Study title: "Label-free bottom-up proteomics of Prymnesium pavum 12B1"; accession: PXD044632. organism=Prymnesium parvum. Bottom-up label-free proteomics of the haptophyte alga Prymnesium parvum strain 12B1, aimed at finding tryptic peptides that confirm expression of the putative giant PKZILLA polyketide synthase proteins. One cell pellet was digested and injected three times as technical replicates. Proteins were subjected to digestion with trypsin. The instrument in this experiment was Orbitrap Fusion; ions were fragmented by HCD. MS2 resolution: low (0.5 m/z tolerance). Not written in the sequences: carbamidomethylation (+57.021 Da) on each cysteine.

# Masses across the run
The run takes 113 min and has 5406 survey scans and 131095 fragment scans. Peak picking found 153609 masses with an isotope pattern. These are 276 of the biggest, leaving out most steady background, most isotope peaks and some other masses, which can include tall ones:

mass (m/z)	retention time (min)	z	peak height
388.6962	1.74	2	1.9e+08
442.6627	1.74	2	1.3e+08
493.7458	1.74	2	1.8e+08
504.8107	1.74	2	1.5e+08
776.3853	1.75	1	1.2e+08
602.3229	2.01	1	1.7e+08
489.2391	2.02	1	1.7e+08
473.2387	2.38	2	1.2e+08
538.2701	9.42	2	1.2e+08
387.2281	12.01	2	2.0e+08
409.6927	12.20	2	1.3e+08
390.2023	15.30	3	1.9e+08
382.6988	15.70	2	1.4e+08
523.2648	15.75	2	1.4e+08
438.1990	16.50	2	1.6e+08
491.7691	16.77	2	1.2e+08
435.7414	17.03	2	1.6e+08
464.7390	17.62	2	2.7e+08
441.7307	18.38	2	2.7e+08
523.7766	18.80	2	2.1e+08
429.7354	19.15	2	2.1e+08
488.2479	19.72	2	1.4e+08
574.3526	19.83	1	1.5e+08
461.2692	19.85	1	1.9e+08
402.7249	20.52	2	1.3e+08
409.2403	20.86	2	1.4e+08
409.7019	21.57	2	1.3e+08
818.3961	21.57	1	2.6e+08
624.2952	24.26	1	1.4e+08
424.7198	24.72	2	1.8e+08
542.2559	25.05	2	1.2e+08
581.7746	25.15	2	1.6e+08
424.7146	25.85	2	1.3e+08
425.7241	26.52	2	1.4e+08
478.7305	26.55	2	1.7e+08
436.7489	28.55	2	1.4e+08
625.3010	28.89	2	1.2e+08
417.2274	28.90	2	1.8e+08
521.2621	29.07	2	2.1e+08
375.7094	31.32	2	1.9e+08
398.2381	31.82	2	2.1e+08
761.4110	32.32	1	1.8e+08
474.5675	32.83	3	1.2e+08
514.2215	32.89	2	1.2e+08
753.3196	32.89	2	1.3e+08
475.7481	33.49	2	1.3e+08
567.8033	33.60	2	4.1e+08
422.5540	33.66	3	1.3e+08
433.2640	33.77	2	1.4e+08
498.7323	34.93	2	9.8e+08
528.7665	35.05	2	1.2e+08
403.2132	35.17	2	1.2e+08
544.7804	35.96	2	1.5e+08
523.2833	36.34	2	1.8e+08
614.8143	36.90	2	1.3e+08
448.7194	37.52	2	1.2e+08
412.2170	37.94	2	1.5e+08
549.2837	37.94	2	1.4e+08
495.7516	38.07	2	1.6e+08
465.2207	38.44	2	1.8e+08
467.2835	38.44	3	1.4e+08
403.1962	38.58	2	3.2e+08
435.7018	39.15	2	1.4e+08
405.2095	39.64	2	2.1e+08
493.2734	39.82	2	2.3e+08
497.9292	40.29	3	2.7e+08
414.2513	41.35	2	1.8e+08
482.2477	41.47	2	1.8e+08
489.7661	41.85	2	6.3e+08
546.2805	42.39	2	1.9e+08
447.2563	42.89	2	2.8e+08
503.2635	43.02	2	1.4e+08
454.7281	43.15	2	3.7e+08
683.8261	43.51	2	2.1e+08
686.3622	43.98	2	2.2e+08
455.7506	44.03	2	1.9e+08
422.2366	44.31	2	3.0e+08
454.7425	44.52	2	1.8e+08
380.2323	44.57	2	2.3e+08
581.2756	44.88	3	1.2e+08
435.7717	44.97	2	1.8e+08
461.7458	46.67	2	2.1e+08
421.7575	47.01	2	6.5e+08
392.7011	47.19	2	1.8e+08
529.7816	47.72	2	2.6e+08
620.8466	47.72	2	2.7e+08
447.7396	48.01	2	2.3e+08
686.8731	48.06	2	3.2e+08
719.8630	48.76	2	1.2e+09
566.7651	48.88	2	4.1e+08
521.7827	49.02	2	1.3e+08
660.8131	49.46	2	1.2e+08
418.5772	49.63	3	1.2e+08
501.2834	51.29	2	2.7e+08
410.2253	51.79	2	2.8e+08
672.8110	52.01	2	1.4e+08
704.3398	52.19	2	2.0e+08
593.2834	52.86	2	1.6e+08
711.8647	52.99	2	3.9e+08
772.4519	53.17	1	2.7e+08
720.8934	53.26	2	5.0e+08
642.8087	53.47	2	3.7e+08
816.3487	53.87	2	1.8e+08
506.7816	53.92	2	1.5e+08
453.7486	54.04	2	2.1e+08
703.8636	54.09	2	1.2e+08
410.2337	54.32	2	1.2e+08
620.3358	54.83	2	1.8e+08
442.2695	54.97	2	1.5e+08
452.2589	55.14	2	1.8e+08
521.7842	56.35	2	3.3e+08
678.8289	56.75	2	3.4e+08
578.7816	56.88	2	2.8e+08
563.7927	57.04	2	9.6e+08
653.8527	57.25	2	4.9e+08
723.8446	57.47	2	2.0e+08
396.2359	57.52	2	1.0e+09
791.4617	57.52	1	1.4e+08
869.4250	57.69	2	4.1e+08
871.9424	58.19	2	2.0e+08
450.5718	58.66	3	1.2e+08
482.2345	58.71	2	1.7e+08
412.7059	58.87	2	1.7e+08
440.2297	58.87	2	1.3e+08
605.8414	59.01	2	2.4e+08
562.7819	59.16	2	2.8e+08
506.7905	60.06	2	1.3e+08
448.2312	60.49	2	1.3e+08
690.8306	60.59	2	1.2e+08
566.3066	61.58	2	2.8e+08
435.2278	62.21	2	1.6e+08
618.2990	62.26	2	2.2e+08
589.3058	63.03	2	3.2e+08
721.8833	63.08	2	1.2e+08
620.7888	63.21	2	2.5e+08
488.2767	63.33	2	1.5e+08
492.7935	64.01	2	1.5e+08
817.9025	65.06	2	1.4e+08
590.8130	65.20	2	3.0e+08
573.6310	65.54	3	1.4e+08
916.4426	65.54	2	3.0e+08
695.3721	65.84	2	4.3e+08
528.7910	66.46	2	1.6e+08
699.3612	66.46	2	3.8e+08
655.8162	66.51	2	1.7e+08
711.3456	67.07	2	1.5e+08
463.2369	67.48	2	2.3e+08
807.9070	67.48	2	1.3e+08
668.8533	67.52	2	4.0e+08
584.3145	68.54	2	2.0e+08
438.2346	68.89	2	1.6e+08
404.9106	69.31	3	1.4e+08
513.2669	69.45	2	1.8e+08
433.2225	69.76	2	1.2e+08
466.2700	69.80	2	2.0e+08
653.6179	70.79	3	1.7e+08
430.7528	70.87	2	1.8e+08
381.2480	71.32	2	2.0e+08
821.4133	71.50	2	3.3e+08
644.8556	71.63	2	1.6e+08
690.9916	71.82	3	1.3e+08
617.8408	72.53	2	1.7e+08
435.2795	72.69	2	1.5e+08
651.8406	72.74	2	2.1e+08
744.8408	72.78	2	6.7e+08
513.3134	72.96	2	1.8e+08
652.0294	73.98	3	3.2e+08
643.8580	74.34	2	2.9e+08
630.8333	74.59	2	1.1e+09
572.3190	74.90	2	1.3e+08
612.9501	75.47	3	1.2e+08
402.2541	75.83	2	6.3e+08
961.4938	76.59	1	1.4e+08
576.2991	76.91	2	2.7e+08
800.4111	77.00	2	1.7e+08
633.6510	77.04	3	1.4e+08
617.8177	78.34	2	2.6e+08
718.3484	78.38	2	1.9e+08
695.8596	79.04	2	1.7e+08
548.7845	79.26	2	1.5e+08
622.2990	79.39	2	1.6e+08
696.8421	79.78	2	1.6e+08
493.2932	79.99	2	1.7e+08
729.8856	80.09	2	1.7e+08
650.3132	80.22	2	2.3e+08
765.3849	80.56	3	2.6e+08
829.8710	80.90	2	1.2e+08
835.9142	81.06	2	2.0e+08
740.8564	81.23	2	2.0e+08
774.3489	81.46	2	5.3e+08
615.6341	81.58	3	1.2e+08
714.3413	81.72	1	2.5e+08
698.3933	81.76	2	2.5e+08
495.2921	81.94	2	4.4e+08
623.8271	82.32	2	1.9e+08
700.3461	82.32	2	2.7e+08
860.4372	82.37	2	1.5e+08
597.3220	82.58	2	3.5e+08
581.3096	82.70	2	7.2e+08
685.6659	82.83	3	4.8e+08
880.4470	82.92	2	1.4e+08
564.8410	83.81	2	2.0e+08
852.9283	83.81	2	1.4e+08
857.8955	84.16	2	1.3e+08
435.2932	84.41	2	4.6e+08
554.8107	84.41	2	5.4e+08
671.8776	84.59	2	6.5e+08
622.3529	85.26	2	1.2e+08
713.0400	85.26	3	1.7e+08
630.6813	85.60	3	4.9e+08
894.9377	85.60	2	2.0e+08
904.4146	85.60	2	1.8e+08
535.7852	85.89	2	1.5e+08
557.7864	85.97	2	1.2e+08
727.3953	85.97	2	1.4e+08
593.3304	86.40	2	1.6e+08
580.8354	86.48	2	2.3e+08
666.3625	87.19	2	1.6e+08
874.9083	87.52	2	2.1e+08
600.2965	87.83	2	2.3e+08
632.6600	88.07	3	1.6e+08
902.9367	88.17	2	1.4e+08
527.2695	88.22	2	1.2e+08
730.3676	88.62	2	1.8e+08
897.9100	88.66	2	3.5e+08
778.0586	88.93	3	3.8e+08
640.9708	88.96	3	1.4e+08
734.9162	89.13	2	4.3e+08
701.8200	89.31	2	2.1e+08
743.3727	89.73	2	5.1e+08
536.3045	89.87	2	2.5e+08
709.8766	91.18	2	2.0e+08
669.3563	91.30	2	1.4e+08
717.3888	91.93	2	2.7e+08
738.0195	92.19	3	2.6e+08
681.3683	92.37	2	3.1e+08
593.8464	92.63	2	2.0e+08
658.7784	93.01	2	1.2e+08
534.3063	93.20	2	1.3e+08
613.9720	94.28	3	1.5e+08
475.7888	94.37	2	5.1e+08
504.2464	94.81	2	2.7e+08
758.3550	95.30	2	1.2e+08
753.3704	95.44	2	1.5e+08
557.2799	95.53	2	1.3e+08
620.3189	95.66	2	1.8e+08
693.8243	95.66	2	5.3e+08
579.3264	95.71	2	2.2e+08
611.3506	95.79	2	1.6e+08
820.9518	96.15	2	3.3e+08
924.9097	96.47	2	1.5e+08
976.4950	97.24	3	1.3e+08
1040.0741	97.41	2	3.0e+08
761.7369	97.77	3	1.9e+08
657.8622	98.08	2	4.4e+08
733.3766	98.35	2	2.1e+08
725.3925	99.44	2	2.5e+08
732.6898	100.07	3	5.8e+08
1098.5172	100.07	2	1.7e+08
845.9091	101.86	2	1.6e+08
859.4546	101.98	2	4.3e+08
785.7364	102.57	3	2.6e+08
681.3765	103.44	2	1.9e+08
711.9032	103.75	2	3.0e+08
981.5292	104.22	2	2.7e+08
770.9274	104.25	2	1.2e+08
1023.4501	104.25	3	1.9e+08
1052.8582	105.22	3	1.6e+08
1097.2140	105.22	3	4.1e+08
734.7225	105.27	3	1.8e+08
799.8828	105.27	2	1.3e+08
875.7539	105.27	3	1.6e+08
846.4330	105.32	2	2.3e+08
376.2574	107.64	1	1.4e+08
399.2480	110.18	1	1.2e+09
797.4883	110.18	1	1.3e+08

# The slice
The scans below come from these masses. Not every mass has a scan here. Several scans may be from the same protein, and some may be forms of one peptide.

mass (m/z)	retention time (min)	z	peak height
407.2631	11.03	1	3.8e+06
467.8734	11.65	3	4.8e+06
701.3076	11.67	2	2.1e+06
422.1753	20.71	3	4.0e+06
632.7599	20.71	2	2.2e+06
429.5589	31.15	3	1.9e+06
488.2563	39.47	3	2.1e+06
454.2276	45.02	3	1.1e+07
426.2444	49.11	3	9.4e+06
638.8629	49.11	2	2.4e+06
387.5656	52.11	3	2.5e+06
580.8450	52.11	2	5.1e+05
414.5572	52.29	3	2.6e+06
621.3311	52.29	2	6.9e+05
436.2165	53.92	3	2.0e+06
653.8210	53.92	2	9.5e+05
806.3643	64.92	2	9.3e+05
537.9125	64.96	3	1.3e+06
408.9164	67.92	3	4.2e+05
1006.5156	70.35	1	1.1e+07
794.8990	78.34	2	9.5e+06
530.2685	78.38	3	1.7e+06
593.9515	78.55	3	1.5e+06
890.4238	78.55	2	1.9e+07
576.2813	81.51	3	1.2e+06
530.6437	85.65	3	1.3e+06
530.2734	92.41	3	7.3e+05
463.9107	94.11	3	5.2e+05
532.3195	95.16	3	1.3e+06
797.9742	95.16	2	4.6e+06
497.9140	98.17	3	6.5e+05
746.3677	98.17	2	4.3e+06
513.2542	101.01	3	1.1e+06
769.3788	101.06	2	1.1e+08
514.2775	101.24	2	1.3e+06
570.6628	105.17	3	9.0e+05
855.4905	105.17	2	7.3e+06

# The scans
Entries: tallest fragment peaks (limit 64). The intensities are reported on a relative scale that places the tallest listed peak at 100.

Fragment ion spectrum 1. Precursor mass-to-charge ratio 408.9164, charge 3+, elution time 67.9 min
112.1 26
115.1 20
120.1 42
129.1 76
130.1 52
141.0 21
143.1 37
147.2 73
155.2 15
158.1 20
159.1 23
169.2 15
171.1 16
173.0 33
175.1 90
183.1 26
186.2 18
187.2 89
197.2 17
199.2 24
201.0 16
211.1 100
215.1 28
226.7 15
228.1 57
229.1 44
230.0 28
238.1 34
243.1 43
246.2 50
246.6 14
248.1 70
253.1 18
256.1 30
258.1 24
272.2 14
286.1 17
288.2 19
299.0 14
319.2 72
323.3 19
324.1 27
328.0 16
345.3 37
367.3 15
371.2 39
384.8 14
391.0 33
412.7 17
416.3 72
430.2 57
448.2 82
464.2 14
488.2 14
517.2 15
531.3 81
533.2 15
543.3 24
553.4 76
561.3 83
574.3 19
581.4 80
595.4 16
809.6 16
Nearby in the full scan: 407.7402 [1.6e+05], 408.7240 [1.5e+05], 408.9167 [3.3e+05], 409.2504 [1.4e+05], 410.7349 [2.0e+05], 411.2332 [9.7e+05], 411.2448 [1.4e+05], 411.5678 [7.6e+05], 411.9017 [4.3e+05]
Fragment matches: 175.1 is y1, 246.2 is y2, 345.3 is y3, 416.3 is y4, 531.3 is y5, 215.1 is b2, 371.2 is b3, 186.2 is b3++, 581.4 is b5, 809.6 is b7, 228.1 is y2-H2O, 197.2 is b2-H2O, 187.2 is a2
First choice: TLRPLLDAVAR
Match confidence: 0.99

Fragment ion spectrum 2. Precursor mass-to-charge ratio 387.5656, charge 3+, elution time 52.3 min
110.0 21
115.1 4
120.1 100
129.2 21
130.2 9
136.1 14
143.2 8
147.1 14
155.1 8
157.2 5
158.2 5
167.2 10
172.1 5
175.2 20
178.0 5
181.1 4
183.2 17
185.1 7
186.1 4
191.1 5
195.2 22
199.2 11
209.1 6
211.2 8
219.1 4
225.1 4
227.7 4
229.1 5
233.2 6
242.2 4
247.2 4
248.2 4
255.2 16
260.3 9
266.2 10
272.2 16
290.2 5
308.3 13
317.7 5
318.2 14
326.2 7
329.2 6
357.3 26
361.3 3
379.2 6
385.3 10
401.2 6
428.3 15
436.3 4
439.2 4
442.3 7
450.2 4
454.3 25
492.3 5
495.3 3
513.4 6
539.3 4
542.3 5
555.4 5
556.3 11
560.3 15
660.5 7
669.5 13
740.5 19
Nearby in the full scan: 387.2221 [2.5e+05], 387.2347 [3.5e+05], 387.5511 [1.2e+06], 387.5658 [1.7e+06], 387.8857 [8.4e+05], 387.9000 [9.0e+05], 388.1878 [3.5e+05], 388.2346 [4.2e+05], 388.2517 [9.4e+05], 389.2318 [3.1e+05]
Fragment matches: 175.2 is y1, 272.2 is y2, 428.3 is y4, 556.3 is y5, 669.5 is y6, 740.5 is y7, 211.2 is b4++, 492.3 is b5, 157.2 is y1-H2O, 255.2 is y2-NH3, 266.2 is b3-H2O, 199.2 is a2, 110.0 is imm. H
First choice: LLGHALQGVPR
Match confidence: 0.99

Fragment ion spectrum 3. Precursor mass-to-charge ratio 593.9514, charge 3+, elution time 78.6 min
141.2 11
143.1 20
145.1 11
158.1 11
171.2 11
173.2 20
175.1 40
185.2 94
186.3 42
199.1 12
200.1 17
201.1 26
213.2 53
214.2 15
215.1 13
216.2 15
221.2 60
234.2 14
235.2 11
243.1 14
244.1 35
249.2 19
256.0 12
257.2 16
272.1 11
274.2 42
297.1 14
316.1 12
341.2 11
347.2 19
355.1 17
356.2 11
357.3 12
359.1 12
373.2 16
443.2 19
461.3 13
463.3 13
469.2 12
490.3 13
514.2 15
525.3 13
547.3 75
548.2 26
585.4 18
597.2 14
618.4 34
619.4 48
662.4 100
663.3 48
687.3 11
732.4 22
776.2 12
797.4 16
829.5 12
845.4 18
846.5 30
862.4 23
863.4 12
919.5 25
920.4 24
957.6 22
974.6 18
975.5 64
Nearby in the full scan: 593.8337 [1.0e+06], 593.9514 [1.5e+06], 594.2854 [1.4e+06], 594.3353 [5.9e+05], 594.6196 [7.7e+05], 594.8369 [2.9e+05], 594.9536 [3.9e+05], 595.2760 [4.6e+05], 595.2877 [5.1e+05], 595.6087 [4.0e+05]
Fragment matches: 175.1 is y1, 274.2 is y2, 490.3 is y4, 547.3 is y5, 662.4 is y6, 862.4 is y8, 919.5 is y9, 143.1 is b2, 200.1 is b3, 443.2 is b5, 514.2 is b6, 158.1 is y1-NH3, 257.2 is y2-NH3, 845.4 is y8-NH3, 548.2 is y5 M+1, 663.3 is y6 M+1, 863.4 is y8 M+1
First choice: AAGNEAVTFGSLDGSEVR
Match confidence: 0.99

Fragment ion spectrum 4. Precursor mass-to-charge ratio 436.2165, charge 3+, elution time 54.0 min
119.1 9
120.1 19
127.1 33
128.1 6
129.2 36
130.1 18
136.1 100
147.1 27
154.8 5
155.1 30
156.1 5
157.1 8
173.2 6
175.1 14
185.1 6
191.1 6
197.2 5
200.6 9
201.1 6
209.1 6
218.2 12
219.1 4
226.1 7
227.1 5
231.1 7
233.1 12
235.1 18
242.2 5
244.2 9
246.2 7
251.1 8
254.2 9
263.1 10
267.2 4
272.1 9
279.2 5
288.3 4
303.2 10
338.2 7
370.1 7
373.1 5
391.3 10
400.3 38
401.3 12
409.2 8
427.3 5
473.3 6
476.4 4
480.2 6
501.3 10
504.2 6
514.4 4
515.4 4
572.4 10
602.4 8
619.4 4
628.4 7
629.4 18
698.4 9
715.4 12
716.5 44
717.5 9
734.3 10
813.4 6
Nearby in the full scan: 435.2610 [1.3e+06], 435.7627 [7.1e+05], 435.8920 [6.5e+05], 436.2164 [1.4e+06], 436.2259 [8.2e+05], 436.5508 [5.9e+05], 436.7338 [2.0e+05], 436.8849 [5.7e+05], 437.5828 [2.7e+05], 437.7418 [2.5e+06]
Fragment matches: 147.1 is y1, 218.2 is y2, 473.3 is y5, 602.4 is y6, 370.1 is y7++, 572.4 is y11++, 279.2 is b2, 129.2 is y1-H2O, 201.1 is y2-NH3, 251.1 is a2, 120.1 is imm. F, 136.1 is imm. Y
First choice: YDFAAHEAAIAK
Match confidence: 0.99

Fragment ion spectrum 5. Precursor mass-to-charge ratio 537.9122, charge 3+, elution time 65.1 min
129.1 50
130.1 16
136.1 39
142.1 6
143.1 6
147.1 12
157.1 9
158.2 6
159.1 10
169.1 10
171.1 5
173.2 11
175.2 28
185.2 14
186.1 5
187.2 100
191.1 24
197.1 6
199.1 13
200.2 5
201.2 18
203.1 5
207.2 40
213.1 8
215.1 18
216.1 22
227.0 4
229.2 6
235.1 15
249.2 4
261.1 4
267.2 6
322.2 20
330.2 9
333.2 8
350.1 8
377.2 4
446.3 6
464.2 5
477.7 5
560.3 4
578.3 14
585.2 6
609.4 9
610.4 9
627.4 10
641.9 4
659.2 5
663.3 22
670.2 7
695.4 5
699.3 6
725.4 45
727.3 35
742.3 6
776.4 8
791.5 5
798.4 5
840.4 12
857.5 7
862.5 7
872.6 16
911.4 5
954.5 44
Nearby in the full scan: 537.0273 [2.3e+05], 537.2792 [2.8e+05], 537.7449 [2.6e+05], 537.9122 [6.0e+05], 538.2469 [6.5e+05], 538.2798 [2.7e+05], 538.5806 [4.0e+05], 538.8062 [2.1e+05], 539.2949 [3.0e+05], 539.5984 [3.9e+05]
Fragment matches: 175.2 is y1, 333.2 is y3, 464.2 is y4, 627.4 is y5, 742.3 is y6, 857.5 is y7, 954.5 is y8, 477.7 is y8++, 585.2 is y10++, 641.9 is y11++, 699.3 is y12++, 215.1 is b2, 330.2 is b3, 157.1 is y1-H2O, 446.3 is y4-H2O, 609.4 is y5-H2O, 725.4 is y6-NH3, 197.1 is b2-H2O, 187.2 is a2, 136.1 is imm. Y
First choice: DVDLSKPDDYMASR
Match confidence: 0.99

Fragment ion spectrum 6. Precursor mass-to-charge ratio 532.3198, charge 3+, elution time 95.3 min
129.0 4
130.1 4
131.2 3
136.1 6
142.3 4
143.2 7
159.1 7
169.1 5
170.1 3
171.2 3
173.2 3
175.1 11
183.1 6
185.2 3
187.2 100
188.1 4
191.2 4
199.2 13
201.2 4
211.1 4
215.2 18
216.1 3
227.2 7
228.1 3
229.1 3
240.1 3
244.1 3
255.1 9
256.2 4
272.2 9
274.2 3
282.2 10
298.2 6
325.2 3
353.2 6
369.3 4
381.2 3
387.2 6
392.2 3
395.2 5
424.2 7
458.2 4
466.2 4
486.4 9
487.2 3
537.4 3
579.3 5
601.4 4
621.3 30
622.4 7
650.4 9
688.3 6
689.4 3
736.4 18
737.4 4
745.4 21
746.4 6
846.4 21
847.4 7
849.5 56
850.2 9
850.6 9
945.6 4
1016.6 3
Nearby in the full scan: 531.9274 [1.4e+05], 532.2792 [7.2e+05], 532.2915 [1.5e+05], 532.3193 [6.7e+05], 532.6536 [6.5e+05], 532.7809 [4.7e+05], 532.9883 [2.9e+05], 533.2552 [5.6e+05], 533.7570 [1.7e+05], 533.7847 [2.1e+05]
Fragment matches: 175.1 is y1, 274.2 is y2, 387.2 is y3, 486.4 is y4, 601.4 is y5, 688.3 is y6, 745.4 is y7, 846.4 is y8, 945.6 is y9, 1016.6 is y10, 227.2 is b2, 298.2 is b3, 650.4 is b7, 199.2 is a2, 487.2 is y4 M+1, 689.4 is y6 M+1, 746.4 is y7 M+1, 847.4 is y8 M+1
First choice: LLAAPLAVTGSDVIVR
Match confidence: 0.99

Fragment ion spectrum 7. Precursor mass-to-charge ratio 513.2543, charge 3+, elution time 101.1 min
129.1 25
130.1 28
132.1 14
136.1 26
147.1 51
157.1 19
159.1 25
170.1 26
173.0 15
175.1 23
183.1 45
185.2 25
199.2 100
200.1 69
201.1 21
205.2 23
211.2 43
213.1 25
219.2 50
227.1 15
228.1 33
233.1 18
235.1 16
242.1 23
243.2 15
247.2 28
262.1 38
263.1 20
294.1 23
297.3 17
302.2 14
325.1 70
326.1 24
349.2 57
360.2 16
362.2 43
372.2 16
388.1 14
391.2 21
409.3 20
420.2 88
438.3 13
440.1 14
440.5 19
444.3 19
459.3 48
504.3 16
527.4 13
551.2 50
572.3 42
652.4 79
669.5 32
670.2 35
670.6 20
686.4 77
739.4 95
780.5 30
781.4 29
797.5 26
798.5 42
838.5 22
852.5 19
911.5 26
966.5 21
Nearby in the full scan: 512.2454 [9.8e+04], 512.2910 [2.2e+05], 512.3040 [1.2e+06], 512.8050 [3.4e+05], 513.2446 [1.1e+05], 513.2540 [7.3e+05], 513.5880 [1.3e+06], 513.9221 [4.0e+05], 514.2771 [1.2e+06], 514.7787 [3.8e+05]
Fragment matches: 147.1 is y1, 262.1 is y2, 349.2 is y3, 175.1 is y3++, 420.2 is y4, 551.2 is y5, 652.4 is y6, 739.4 is y7, 852.5 is y8, 966.5 is y9, 247.2 is b2, 362.2 is b3, 459.3 is b4, 572.3 is b5, 686.4 is b6, 129.1 is y1-H2O, 130.1 is y1-NH3, 391.2 is b7-H2O++, 219.2 is a2
First choice: VFDPLNLSTMASDK
Match confidence: 0.99

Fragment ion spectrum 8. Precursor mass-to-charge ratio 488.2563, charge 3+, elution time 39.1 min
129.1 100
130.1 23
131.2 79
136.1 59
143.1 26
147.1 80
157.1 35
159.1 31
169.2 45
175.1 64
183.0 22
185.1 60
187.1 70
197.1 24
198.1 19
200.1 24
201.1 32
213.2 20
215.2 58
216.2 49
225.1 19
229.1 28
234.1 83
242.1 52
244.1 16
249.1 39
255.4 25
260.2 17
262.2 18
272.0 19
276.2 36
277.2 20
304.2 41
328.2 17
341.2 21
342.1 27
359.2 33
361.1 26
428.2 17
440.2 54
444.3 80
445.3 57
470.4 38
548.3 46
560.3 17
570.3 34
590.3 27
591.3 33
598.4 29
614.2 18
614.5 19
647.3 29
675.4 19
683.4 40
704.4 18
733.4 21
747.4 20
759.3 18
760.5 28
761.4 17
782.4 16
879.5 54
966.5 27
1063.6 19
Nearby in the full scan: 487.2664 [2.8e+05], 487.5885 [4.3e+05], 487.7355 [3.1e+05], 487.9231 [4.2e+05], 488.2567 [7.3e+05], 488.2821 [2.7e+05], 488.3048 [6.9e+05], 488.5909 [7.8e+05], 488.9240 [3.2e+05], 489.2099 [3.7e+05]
Fragment matches: 175.1 is y1, 304.2 is y2, 570.3 is y4, 683.4 is y5, 782.4 is y6, 879.5 is y7, 440.2 is y7++, 966.5 is y8, 1063.6 is y9, 675.4 is y12++, 242.1 is b2, 341.2 is b7++, 157.1 is y1-H2O, 225.1 is b2-NH3
First choice: LQSAPSPVLHEER
Match confidence: 0.99

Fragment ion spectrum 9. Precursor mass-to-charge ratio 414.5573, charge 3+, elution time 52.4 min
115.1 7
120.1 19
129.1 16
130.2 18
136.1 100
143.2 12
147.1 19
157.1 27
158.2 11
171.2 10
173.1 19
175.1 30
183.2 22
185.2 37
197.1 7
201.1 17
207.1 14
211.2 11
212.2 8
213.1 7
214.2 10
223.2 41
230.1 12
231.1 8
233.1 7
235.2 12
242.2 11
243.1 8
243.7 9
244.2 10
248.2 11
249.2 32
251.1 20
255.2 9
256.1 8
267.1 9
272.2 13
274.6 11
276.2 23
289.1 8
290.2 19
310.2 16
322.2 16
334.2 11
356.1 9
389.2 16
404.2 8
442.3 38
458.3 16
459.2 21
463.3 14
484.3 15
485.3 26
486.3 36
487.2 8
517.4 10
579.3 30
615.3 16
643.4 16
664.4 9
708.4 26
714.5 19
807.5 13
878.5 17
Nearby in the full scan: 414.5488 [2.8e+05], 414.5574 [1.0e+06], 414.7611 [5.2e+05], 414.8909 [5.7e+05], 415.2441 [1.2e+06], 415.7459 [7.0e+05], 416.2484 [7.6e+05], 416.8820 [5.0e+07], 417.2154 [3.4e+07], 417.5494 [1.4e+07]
Fragment matches: 175.1 is y1, 272.2 is y2, 442.3 is y4, 579.3 is y5, 290.2 is y5++, 708.4 is y6, 807.5 is y7, 404.2 is y7++, 878.5 is y8, 201.1 is b2, 157.1 is y1-H2O, 255.2 is y2-NH3, 183.2 is b2-H2O, 173.1 is a2, 136.1 is imm. Y
First choice: LSYAVEHGLPR
Match confidence: 0.99

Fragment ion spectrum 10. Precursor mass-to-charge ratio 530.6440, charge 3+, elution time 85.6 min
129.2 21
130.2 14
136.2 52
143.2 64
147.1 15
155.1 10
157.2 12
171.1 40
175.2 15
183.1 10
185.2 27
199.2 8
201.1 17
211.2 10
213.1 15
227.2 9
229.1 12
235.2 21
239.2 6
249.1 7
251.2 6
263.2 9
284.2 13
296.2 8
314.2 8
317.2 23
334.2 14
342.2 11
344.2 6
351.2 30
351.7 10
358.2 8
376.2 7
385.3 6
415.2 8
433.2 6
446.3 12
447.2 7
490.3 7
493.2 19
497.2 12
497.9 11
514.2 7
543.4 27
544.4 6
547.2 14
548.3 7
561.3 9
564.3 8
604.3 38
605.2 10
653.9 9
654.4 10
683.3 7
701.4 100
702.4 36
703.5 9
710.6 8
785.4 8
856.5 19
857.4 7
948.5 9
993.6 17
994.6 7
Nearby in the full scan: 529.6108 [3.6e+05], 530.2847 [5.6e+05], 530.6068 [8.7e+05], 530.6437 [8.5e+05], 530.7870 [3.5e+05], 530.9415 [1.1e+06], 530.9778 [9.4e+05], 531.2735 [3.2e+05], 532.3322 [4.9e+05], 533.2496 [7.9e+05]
Fragment matches: 147.1 is y1, 317.2 is y3, 446.3 is y4, 543.4 is y5, 785.4 is y7, 856.5 is y8, 993.6 is y9, 497.2 is y9++, 604.3 is y11++, 653.9 is y12++, 710.6 is y13++, 171.1 is b2, 284.2 is b3, 701.4 is y13-H2O++, 143.2 is a2, 544.4 is y5 M+1, 857.4 is y8 M+1, 994.6 is y9 M+1
First choice: VAIVTLHALEPEGLK
Match confidence: 0.99

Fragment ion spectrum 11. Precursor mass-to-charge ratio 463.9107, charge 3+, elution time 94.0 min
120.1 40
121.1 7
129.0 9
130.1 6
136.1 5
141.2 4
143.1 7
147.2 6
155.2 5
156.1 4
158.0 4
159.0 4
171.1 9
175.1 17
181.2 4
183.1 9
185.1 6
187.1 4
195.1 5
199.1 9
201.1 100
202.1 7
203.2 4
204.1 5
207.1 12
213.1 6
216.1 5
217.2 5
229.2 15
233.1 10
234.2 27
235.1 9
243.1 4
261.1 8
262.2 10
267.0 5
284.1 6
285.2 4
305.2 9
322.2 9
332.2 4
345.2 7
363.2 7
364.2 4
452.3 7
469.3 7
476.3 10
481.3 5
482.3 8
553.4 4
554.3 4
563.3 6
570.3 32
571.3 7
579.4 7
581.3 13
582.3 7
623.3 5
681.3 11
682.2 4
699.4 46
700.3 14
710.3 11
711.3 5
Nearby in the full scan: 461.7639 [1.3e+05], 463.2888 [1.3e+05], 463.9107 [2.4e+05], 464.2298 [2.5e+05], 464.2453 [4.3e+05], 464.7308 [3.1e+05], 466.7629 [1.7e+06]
Fragment matches: 147.2 is y1, 234.2 is y2, 363.2 is y3, 476.3 is y4, 623.3 is y5, 710.3 is y6, 199.1 is b2, 482.3 is b5, 581.3 is b6, 129.0 is y1-H2O, 216.1 is y2-H2O, 345.2 is y3-H2O, 563.3 is b6-H2O, 171.1 is a2, 120.1 is imm. F, 711.3 is y6 M+1
First choice: TPPEGVVSFLESK
Match confidence: 0.90

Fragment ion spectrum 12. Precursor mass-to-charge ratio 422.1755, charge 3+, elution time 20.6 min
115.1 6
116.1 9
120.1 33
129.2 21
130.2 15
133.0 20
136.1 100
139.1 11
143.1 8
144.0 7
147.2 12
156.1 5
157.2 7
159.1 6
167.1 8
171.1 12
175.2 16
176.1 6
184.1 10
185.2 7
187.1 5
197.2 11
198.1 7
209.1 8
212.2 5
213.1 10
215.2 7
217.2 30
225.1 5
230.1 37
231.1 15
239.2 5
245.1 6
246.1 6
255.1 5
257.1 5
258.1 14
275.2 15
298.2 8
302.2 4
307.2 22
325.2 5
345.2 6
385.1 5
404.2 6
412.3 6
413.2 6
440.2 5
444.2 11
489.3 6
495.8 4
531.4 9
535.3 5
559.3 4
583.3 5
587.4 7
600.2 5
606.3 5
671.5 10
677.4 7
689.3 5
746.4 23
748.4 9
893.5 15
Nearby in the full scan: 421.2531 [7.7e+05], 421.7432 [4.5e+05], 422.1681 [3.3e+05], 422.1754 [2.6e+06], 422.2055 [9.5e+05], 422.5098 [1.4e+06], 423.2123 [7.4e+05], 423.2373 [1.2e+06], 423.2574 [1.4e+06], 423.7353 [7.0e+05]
Fragment matches: 147.2 is y1, 307.2 is y2, 444.2 is y3, 531.4 is y4, 689.3 is y6, 345.2 is y6++, 746.4 is y7, 893.5 is y8, 495.8 is y9++, 275.2 is b2, 129.2 is y1-H2O, 258.1 is b2-NH3, 133.0 is a1, 120.1 is imm. F
First choice: CNPFGGTSHCK
Match confidence: 0.99

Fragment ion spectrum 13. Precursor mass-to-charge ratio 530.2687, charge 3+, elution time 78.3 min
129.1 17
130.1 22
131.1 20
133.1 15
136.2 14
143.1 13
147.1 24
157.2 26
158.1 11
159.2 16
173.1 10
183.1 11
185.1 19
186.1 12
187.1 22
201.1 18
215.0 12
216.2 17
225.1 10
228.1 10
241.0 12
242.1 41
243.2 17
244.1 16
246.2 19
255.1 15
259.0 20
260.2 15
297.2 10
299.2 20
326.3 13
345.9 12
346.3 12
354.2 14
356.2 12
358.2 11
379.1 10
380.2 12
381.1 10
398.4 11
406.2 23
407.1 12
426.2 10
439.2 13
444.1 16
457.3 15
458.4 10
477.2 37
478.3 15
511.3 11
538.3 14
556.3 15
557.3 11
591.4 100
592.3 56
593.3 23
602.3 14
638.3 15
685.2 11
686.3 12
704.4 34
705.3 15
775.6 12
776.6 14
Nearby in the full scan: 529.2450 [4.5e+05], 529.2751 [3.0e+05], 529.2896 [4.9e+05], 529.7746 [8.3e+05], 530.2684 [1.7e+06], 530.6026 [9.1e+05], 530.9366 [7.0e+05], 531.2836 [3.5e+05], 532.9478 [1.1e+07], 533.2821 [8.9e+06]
Fragment matches: 147.1 is y1, 246.2 is y2, 406.2 is y3, 477.2 is y4, 591.4 is y5, 704.4 is y6, 242.1 is b2, 356.2 is b3, 457.3 is b4, 556.3 is b5, 129.1 is y1-H2O, 686.3 is y6-H2O, 225.1 is b2-NH3, 439.2 is b4-H2O, 538.3 is b5-H2O, 478.3 is y4 M+1, 705.3 is y6 M+1
First choice: IQNTVEEAINACVK
Match confidence: 0.99

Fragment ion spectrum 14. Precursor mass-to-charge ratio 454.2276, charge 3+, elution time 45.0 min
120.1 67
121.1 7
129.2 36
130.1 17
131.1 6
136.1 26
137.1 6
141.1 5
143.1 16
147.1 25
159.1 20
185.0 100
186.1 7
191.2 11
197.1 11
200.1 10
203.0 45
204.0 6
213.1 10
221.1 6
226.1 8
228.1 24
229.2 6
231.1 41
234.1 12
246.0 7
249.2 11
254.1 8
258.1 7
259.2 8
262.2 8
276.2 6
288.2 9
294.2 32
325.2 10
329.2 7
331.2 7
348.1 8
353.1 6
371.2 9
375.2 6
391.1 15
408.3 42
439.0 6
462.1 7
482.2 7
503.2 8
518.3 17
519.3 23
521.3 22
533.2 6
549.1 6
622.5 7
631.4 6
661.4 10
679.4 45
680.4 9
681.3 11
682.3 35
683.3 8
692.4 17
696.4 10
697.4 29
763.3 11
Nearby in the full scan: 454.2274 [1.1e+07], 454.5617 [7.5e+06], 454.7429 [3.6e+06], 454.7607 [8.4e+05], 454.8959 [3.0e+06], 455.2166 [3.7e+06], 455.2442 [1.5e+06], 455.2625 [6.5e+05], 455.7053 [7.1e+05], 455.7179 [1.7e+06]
Fragment matches: -
First choice: not identified

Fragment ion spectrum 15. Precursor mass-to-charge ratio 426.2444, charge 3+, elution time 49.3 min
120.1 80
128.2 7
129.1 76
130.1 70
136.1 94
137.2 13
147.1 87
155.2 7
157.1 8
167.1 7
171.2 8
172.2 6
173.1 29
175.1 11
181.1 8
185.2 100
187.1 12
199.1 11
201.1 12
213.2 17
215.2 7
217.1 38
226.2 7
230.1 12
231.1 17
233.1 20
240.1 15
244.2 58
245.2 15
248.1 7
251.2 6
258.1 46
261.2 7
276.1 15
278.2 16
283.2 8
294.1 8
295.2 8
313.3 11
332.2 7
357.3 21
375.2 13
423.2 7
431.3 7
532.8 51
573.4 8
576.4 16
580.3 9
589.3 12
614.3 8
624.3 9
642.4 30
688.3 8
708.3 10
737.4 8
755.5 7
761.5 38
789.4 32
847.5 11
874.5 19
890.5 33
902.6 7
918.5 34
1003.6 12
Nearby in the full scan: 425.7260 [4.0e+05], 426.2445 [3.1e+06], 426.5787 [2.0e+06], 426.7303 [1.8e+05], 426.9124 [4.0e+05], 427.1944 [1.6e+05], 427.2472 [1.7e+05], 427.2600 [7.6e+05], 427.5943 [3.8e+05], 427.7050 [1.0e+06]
Fragment matches: 147.1 is y1, 276.1 is y2, 423.2 is y3, 708.3 is y6, 532.8 is y9++, 589.3 is y10++, 213.2 is b2, 129.1 is y1-H2O, 580.3 is y10-H2O++, 375.2 is b7-H2O++, 185.2 is a2, 120.1 is imm. F
First choice: VITVRPTSFEK
Match confidence: 0.99

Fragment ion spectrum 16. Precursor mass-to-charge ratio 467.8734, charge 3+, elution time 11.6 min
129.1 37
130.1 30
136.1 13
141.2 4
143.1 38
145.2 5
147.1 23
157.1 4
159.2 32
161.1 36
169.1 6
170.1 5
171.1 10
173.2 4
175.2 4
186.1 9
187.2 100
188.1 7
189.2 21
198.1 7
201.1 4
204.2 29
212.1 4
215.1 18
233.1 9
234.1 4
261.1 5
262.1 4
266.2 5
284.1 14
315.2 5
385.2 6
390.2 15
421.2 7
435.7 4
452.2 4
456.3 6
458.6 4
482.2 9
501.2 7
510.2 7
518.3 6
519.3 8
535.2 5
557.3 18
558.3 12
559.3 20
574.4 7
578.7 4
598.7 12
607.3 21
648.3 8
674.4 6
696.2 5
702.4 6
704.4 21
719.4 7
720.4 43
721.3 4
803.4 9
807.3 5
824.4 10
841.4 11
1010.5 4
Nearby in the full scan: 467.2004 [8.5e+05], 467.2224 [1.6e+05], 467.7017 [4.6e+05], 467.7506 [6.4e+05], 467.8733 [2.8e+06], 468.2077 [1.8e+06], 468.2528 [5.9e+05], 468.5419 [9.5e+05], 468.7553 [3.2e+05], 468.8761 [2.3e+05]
Fragment matches: 147.1 is y1, 204.2 is y2, 390.2 is y3, 518.3 is y4, 704.4 is y6, 841.4 is y7, 421.2 is y7++, 535.2 is y9++, 578.7 is y10++, 607.3 is y11++, 189.2 is b2, 129.1 is y1-H2O, 186.1 is y2-H2O, 187.2 is y2-NH3, 824.4 is y7-NH3, 171.1 is b2-H2O, 315.2 is b4-H2O, 161.1 is a2, 159.2 is imm. W
First choice: STGSNNHGEQWGK
Match confidence: 0.99

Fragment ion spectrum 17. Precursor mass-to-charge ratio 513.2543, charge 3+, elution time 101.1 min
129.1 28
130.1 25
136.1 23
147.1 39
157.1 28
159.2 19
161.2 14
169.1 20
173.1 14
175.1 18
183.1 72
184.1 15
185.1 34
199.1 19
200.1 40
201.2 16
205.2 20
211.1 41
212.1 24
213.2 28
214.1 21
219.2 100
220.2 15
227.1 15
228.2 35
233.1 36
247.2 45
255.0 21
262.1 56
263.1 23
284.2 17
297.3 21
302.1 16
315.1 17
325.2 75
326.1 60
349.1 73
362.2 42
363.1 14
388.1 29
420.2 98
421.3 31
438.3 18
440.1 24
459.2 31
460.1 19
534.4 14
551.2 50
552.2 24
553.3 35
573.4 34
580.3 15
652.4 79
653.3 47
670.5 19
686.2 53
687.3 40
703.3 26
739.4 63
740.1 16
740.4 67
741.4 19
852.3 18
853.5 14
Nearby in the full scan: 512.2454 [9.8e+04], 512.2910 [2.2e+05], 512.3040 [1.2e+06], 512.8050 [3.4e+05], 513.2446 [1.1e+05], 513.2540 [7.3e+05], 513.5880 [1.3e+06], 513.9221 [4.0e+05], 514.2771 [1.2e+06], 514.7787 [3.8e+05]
Same precursor as scan 7 and at about the same time. Recurring here: scan 7's y2, y3, y3++, y4, y5, y6, y7 and y8.
Fragment matches: 147.1 is y1, 262.1 is y2, 349.1 is y3, 175.1 is y3++, 420.2 is y4, 551.2 is y5, 652.4 is y6, 739.4 is y7, 852.3 is y8, 247.2 is b2, 362.2 is b3, 459.2 is b4, 686.2 is b6, 129.1 is y1-H2O, 219.2 is a2, 363.1 is b3 M+1, 421.3 is y4 M+1, 552.2 is y5 M+1
First choice: VFDPLNLSTMASDK
Match confidence: 0.99

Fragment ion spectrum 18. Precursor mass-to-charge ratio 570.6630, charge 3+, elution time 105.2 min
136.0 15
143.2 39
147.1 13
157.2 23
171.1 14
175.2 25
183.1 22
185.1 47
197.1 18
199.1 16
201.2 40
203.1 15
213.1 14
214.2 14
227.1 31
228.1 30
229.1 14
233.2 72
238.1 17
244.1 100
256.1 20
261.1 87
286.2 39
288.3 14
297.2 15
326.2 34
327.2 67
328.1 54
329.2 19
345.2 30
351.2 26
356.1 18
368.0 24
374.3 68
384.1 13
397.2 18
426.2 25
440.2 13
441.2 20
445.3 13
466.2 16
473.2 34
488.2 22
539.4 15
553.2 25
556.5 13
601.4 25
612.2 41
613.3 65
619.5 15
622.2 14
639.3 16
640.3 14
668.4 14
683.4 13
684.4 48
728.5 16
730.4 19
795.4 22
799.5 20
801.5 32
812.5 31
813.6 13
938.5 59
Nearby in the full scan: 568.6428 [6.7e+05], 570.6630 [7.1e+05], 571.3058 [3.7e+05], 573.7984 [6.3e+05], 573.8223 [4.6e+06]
Fragment matches: 147.1 is y1, 244.1 is y2, 345.2 is y3, 684.4 is y6, 812.5 is y7, 619.5 is y12++, 261.1 is b2, 374.3 is b3, 473.2 is b4, 728.5 is b7, 799.5 is b8, 683.4 is b13++, 553.2 is y5-H2O, 795.4 is y7-NH3, 233.2 is a2, 445.3 is a4, 813.6 is y7 M+1
First choice: LFLVPSAAVQLPETPK
Match confidence: 0.99

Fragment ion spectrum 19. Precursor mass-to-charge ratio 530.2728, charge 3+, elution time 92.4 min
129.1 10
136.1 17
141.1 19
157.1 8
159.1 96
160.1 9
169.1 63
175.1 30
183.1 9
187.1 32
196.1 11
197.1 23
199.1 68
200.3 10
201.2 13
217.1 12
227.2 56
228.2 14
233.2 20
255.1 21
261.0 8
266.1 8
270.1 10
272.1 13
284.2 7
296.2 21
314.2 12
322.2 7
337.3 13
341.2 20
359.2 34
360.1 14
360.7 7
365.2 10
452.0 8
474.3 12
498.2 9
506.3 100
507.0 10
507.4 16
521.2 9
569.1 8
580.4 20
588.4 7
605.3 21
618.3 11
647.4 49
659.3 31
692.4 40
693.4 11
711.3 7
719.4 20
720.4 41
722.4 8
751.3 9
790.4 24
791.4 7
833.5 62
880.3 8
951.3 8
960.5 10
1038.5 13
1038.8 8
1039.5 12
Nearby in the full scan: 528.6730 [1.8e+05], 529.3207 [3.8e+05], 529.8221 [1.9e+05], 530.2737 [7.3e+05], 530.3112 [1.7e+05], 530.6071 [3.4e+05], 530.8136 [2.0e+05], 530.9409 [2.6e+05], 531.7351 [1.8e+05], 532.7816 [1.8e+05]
Fragment matches: 175.1 is y1, 272.1 is y2, 359.2 is y3, 506.3 is y4, 605.3 is y5, 692.4 is y6, 951.3 is y9, 1038.5 is y10, 569.1 is y11++, 618.3 is y12++, 751.3 is y15++, 187.1 is b2, 284.2 is b3, 659.3 is b14++, 157.1 is y1-H2O, 255.1 is y2-NH3, 341.2 is y3-H2O, 588.4 is y5-NH3, 169.1 is b2-H2O, 266.1 is b3-H2O, 159.1 is a2, 693.4 is y6 M+1
First choice: SVPAPVSAGMSVFSPR
Match confidence: 0.99

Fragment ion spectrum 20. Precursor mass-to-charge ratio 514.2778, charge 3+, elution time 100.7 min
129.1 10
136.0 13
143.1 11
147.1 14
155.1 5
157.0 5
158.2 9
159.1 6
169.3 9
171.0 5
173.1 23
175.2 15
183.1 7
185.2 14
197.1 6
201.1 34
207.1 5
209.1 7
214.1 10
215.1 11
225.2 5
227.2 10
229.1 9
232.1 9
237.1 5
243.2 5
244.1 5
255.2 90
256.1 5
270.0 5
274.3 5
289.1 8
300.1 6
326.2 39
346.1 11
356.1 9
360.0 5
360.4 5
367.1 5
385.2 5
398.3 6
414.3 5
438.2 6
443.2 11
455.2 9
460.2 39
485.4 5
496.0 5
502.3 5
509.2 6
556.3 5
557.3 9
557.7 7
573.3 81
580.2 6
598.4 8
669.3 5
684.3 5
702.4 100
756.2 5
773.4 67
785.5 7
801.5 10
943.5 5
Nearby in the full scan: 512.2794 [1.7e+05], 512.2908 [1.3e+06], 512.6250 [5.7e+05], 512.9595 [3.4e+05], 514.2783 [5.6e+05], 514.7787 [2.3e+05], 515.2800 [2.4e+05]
Fragment matches: 147.1 is y1, 289.1 is y3, 502.3 is y6, 573.3 is y7, 702.4 is y8, 801.5 is y9, 943.5 is y11, 201.1 is b2, 385.2 is b4, 598.4 is b7, 669.3 is b8, 129.1 is y1-H2O, 414.3 is y5-NH3, 684.3 is y8-H2O, 183.1 is b2-H2O, 438.2 is b5-H2O, 173.1 is a2
First choice: EAALAAAAAVEAAAAAAK
Match confidence: 0.99

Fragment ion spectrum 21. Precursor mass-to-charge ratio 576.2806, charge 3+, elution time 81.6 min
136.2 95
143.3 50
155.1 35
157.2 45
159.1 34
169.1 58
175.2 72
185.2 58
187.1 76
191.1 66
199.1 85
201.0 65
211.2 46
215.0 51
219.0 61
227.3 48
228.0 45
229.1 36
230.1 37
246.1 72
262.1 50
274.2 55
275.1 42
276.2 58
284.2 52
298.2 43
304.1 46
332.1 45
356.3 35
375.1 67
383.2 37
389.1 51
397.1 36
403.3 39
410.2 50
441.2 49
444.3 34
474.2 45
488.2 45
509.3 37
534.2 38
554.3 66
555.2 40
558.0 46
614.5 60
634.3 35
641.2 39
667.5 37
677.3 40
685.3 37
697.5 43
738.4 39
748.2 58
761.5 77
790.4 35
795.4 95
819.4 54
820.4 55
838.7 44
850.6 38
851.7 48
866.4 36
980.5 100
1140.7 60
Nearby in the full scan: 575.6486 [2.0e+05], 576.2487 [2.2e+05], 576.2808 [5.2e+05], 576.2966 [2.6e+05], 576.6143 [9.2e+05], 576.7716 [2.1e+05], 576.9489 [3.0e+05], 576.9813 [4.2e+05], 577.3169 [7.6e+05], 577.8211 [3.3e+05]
Fragment matches: 175.2 is y1, 304.1 is y2, 441.2 is y3, 554.3 is y4, 667.5 is y5, 738.4 is y6, 795.4 is y7, 866.4 is y8, 980.5 is y9, 677.3 is y12++, 375.1 is b3, 488.2 is b4, 187.1 is a2
First choice: VDCLVCNAGALLHER
Match confidence: 0.99

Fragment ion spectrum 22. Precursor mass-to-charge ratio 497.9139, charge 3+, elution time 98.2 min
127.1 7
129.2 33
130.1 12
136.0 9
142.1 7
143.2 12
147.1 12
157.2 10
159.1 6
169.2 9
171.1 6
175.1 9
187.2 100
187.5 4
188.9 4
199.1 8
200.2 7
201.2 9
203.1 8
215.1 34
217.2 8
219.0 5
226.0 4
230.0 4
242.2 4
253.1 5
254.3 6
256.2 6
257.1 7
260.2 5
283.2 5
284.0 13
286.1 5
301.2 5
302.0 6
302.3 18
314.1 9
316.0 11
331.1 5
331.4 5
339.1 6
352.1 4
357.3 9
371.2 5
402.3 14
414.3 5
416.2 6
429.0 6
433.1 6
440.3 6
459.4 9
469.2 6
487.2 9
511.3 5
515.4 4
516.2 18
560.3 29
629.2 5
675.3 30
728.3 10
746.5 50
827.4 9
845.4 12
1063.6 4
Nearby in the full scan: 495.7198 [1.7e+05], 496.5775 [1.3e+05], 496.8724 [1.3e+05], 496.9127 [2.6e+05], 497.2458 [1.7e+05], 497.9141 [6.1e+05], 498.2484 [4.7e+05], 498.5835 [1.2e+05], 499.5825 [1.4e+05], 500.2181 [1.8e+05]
Fragment matches: 147.1 is y1, 260.2 is y2, 402.3 is y4, 459.4 is y5, 560.3 is y6, 675.3 is y7, 746.5 is y8, 845.4 is y9, 1063.6 is y11, 215.1 is b2, 429.0 is b4, 516.2 is b5, 129.2 is y1-H2O, 242.2 is y2-H2O, 827.4 is y9-H2O, 414.3 is y9-H2O++, 629.2 is b6-H2O, 728.3 is b7-H2O, 187.2 is a2, 286.1 is a3
First choice: DVVDSMVADTGAALK
Match confidence: 0.99

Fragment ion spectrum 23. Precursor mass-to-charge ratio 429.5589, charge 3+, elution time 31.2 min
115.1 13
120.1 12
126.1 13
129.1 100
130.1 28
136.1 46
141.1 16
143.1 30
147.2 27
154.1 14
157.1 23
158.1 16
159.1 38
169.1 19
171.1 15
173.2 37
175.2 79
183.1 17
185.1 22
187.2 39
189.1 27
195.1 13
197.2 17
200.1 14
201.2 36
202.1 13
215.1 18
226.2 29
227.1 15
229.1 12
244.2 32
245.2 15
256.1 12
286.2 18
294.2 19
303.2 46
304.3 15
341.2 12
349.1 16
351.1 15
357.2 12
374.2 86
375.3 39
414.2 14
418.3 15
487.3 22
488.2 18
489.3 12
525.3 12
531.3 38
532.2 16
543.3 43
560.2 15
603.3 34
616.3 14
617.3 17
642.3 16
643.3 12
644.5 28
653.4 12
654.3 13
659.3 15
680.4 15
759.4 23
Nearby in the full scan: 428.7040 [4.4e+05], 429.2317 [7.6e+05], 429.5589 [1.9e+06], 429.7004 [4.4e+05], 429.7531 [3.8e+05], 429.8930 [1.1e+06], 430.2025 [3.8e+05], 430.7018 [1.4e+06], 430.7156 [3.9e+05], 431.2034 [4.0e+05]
Fragment matches: -
First choice: not identified

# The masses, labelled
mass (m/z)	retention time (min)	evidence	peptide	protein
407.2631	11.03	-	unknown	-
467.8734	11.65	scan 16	STGSNNHGEQWGK	6,7-dimethyl-8-ribityllumazine synthase (A0AB34J4E5)
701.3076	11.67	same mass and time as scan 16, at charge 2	STGSNNHGEQWGK	6,7-dimethyl-8-ribityllumazine synthase (A0AB34J4E5)
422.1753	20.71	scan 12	CNPFGGTSHCK	40S ribosomal protein S23 (A0AB34JIM7)
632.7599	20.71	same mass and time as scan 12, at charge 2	CNPFGGTSHCK	40S ribosomal protein S23 (A0AB34JIM7)
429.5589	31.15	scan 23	unknown	-
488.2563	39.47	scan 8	LQSAPSPVLHEER	PH domain-containing protein (A0AB34JZF2)
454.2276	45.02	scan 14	unknown	-
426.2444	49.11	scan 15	VITVRPTSFEK	Electron transfer flavoprotein subunit alpha (A0AB34K792)
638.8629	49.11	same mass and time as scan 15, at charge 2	VITVRPTSFEK	Electron transfer flavoprotein subunit alpha (A0AB34K792)
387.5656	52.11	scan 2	LLGHALQGVPR	NADP-dependent oxidoreductase domain-containing protein (A0AB34J6F2)
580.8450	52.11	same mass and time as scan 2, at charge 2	LLGHALQGVPR	NADP-dependent oxidoreductase domain-containing protein (A0AB34J6F2)
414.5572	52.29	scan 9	LSYAVEHGLPR	CDP-diacylglycerol--inositol 3-phosphatidyltransferase (A0AB34IJX2)
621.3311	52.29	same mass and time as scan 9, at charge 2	LSYAVEHGLPR	CDP-diacylglycerol--inositol 3-phosphatidyltransferase (A0AB34IJX2)
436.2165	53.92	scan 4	YDFAAHEAAIAK	Secreted protein (A0AB34K818)
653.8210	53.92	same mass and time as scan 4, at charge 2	YDFAAHEAAIAK	Secreted protein (A0AB34K818)
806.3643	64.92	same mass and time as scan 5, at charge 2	DVDLSKPDDYMASR	Dipeptidase (A0AB34IZ61)
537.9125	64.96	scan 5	DVDLSKPDDYMASR	Dipeptidase (A0AB34IZ61)
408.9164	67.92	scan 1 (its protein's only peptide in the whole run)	TLRPLLDAVAR	Uncharacterized protein (A0AB34IMS1) (rests on one peptide)
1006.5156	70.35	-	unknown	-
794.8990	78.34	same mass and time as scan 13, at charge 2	IQNTVEEAINACVK	phosphopyruvate hydratase (A0AB34IZ43)
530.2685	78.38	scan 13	IQNTVEEAINACVK	phosphopyruvate hydratase (A0AB34IZ43)
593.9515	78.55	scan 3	AAGNEAVTFGSLDGSEVR	6,7-dimethyl-8-ribityllumazine synthase (A0AB34J4E5)
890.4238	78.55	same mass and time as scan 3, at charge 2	AAGNEAVTFGSLDGSEVR	6,7-dimethyl-8-ribityllumazine synthase (A0AB34J4E5)
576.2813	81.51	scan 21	VDCLVCNAGALLHER	Dehydrogenase/reductase SDR family member 12 (A0AB34ILS1)
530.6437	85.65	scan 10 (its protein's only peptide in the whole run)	VAIVTLHALEPEGLK	Hexosyltransferase (A0AB34K241) (rests on one peptide)
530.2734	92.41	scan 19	SVPAPVSAGMSVFSPR	glycerol kinase (A0AB34IQ28)
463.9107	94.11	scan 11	TPPEGVVSFLESK	Uncharacterized protein (A0AB34JAW7)
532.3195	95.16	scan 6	LLAAPLAVTGSDVIVR	Amine oxidase (A0AB34IUJ0)
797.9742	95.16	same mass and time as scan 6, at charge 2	LLAAPLAVTGSDVIVR	Amine oxidase (A0AB34IUJ0)
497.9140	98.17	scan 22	DVVDSMVADTGAALK	glycerol kinase (A0AB34IQ28)
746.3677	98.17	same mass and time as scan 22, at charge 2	DVVDSMVADTGAALK	glycerol kinase (A0AB34IQ28)
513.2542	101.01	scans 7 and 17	VFDPLNLSTMASDK	Uncharacterized protein (A0AB34J3Y5)
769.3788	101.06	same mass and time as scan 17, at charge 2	VFDPLNLSTMASDK	Uncharacterized protein (A0AB34J3Y5)
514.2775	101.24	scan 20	EAALAAAAAVEAAAAAAK	Adenylate kinase (A0AB34K562)
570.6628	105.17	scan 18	LFLVPSAAVQLPETPK	Uncharacterized protein (A0AB34JW83)
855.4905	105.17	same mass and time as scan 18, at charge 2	LFLVPSAAVQLPETPK	Uncharacterized protein (A0AB34JW83)

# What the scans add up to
- Scans 3 and 16: 2 peptides of 6,7-dimethyl-8-ribityllumazine synthase (AB1Y20_005111, A0AB34J4E5). These scans cover residues 29-46 and 161-173 of its 218 residues.
- Scans 19 and 22: 2 peptides of glycerol kinase (AB1Y20_011420, A0AB34IQ28). These scans cover residues 422-436 and 491-506 of its 533 residues.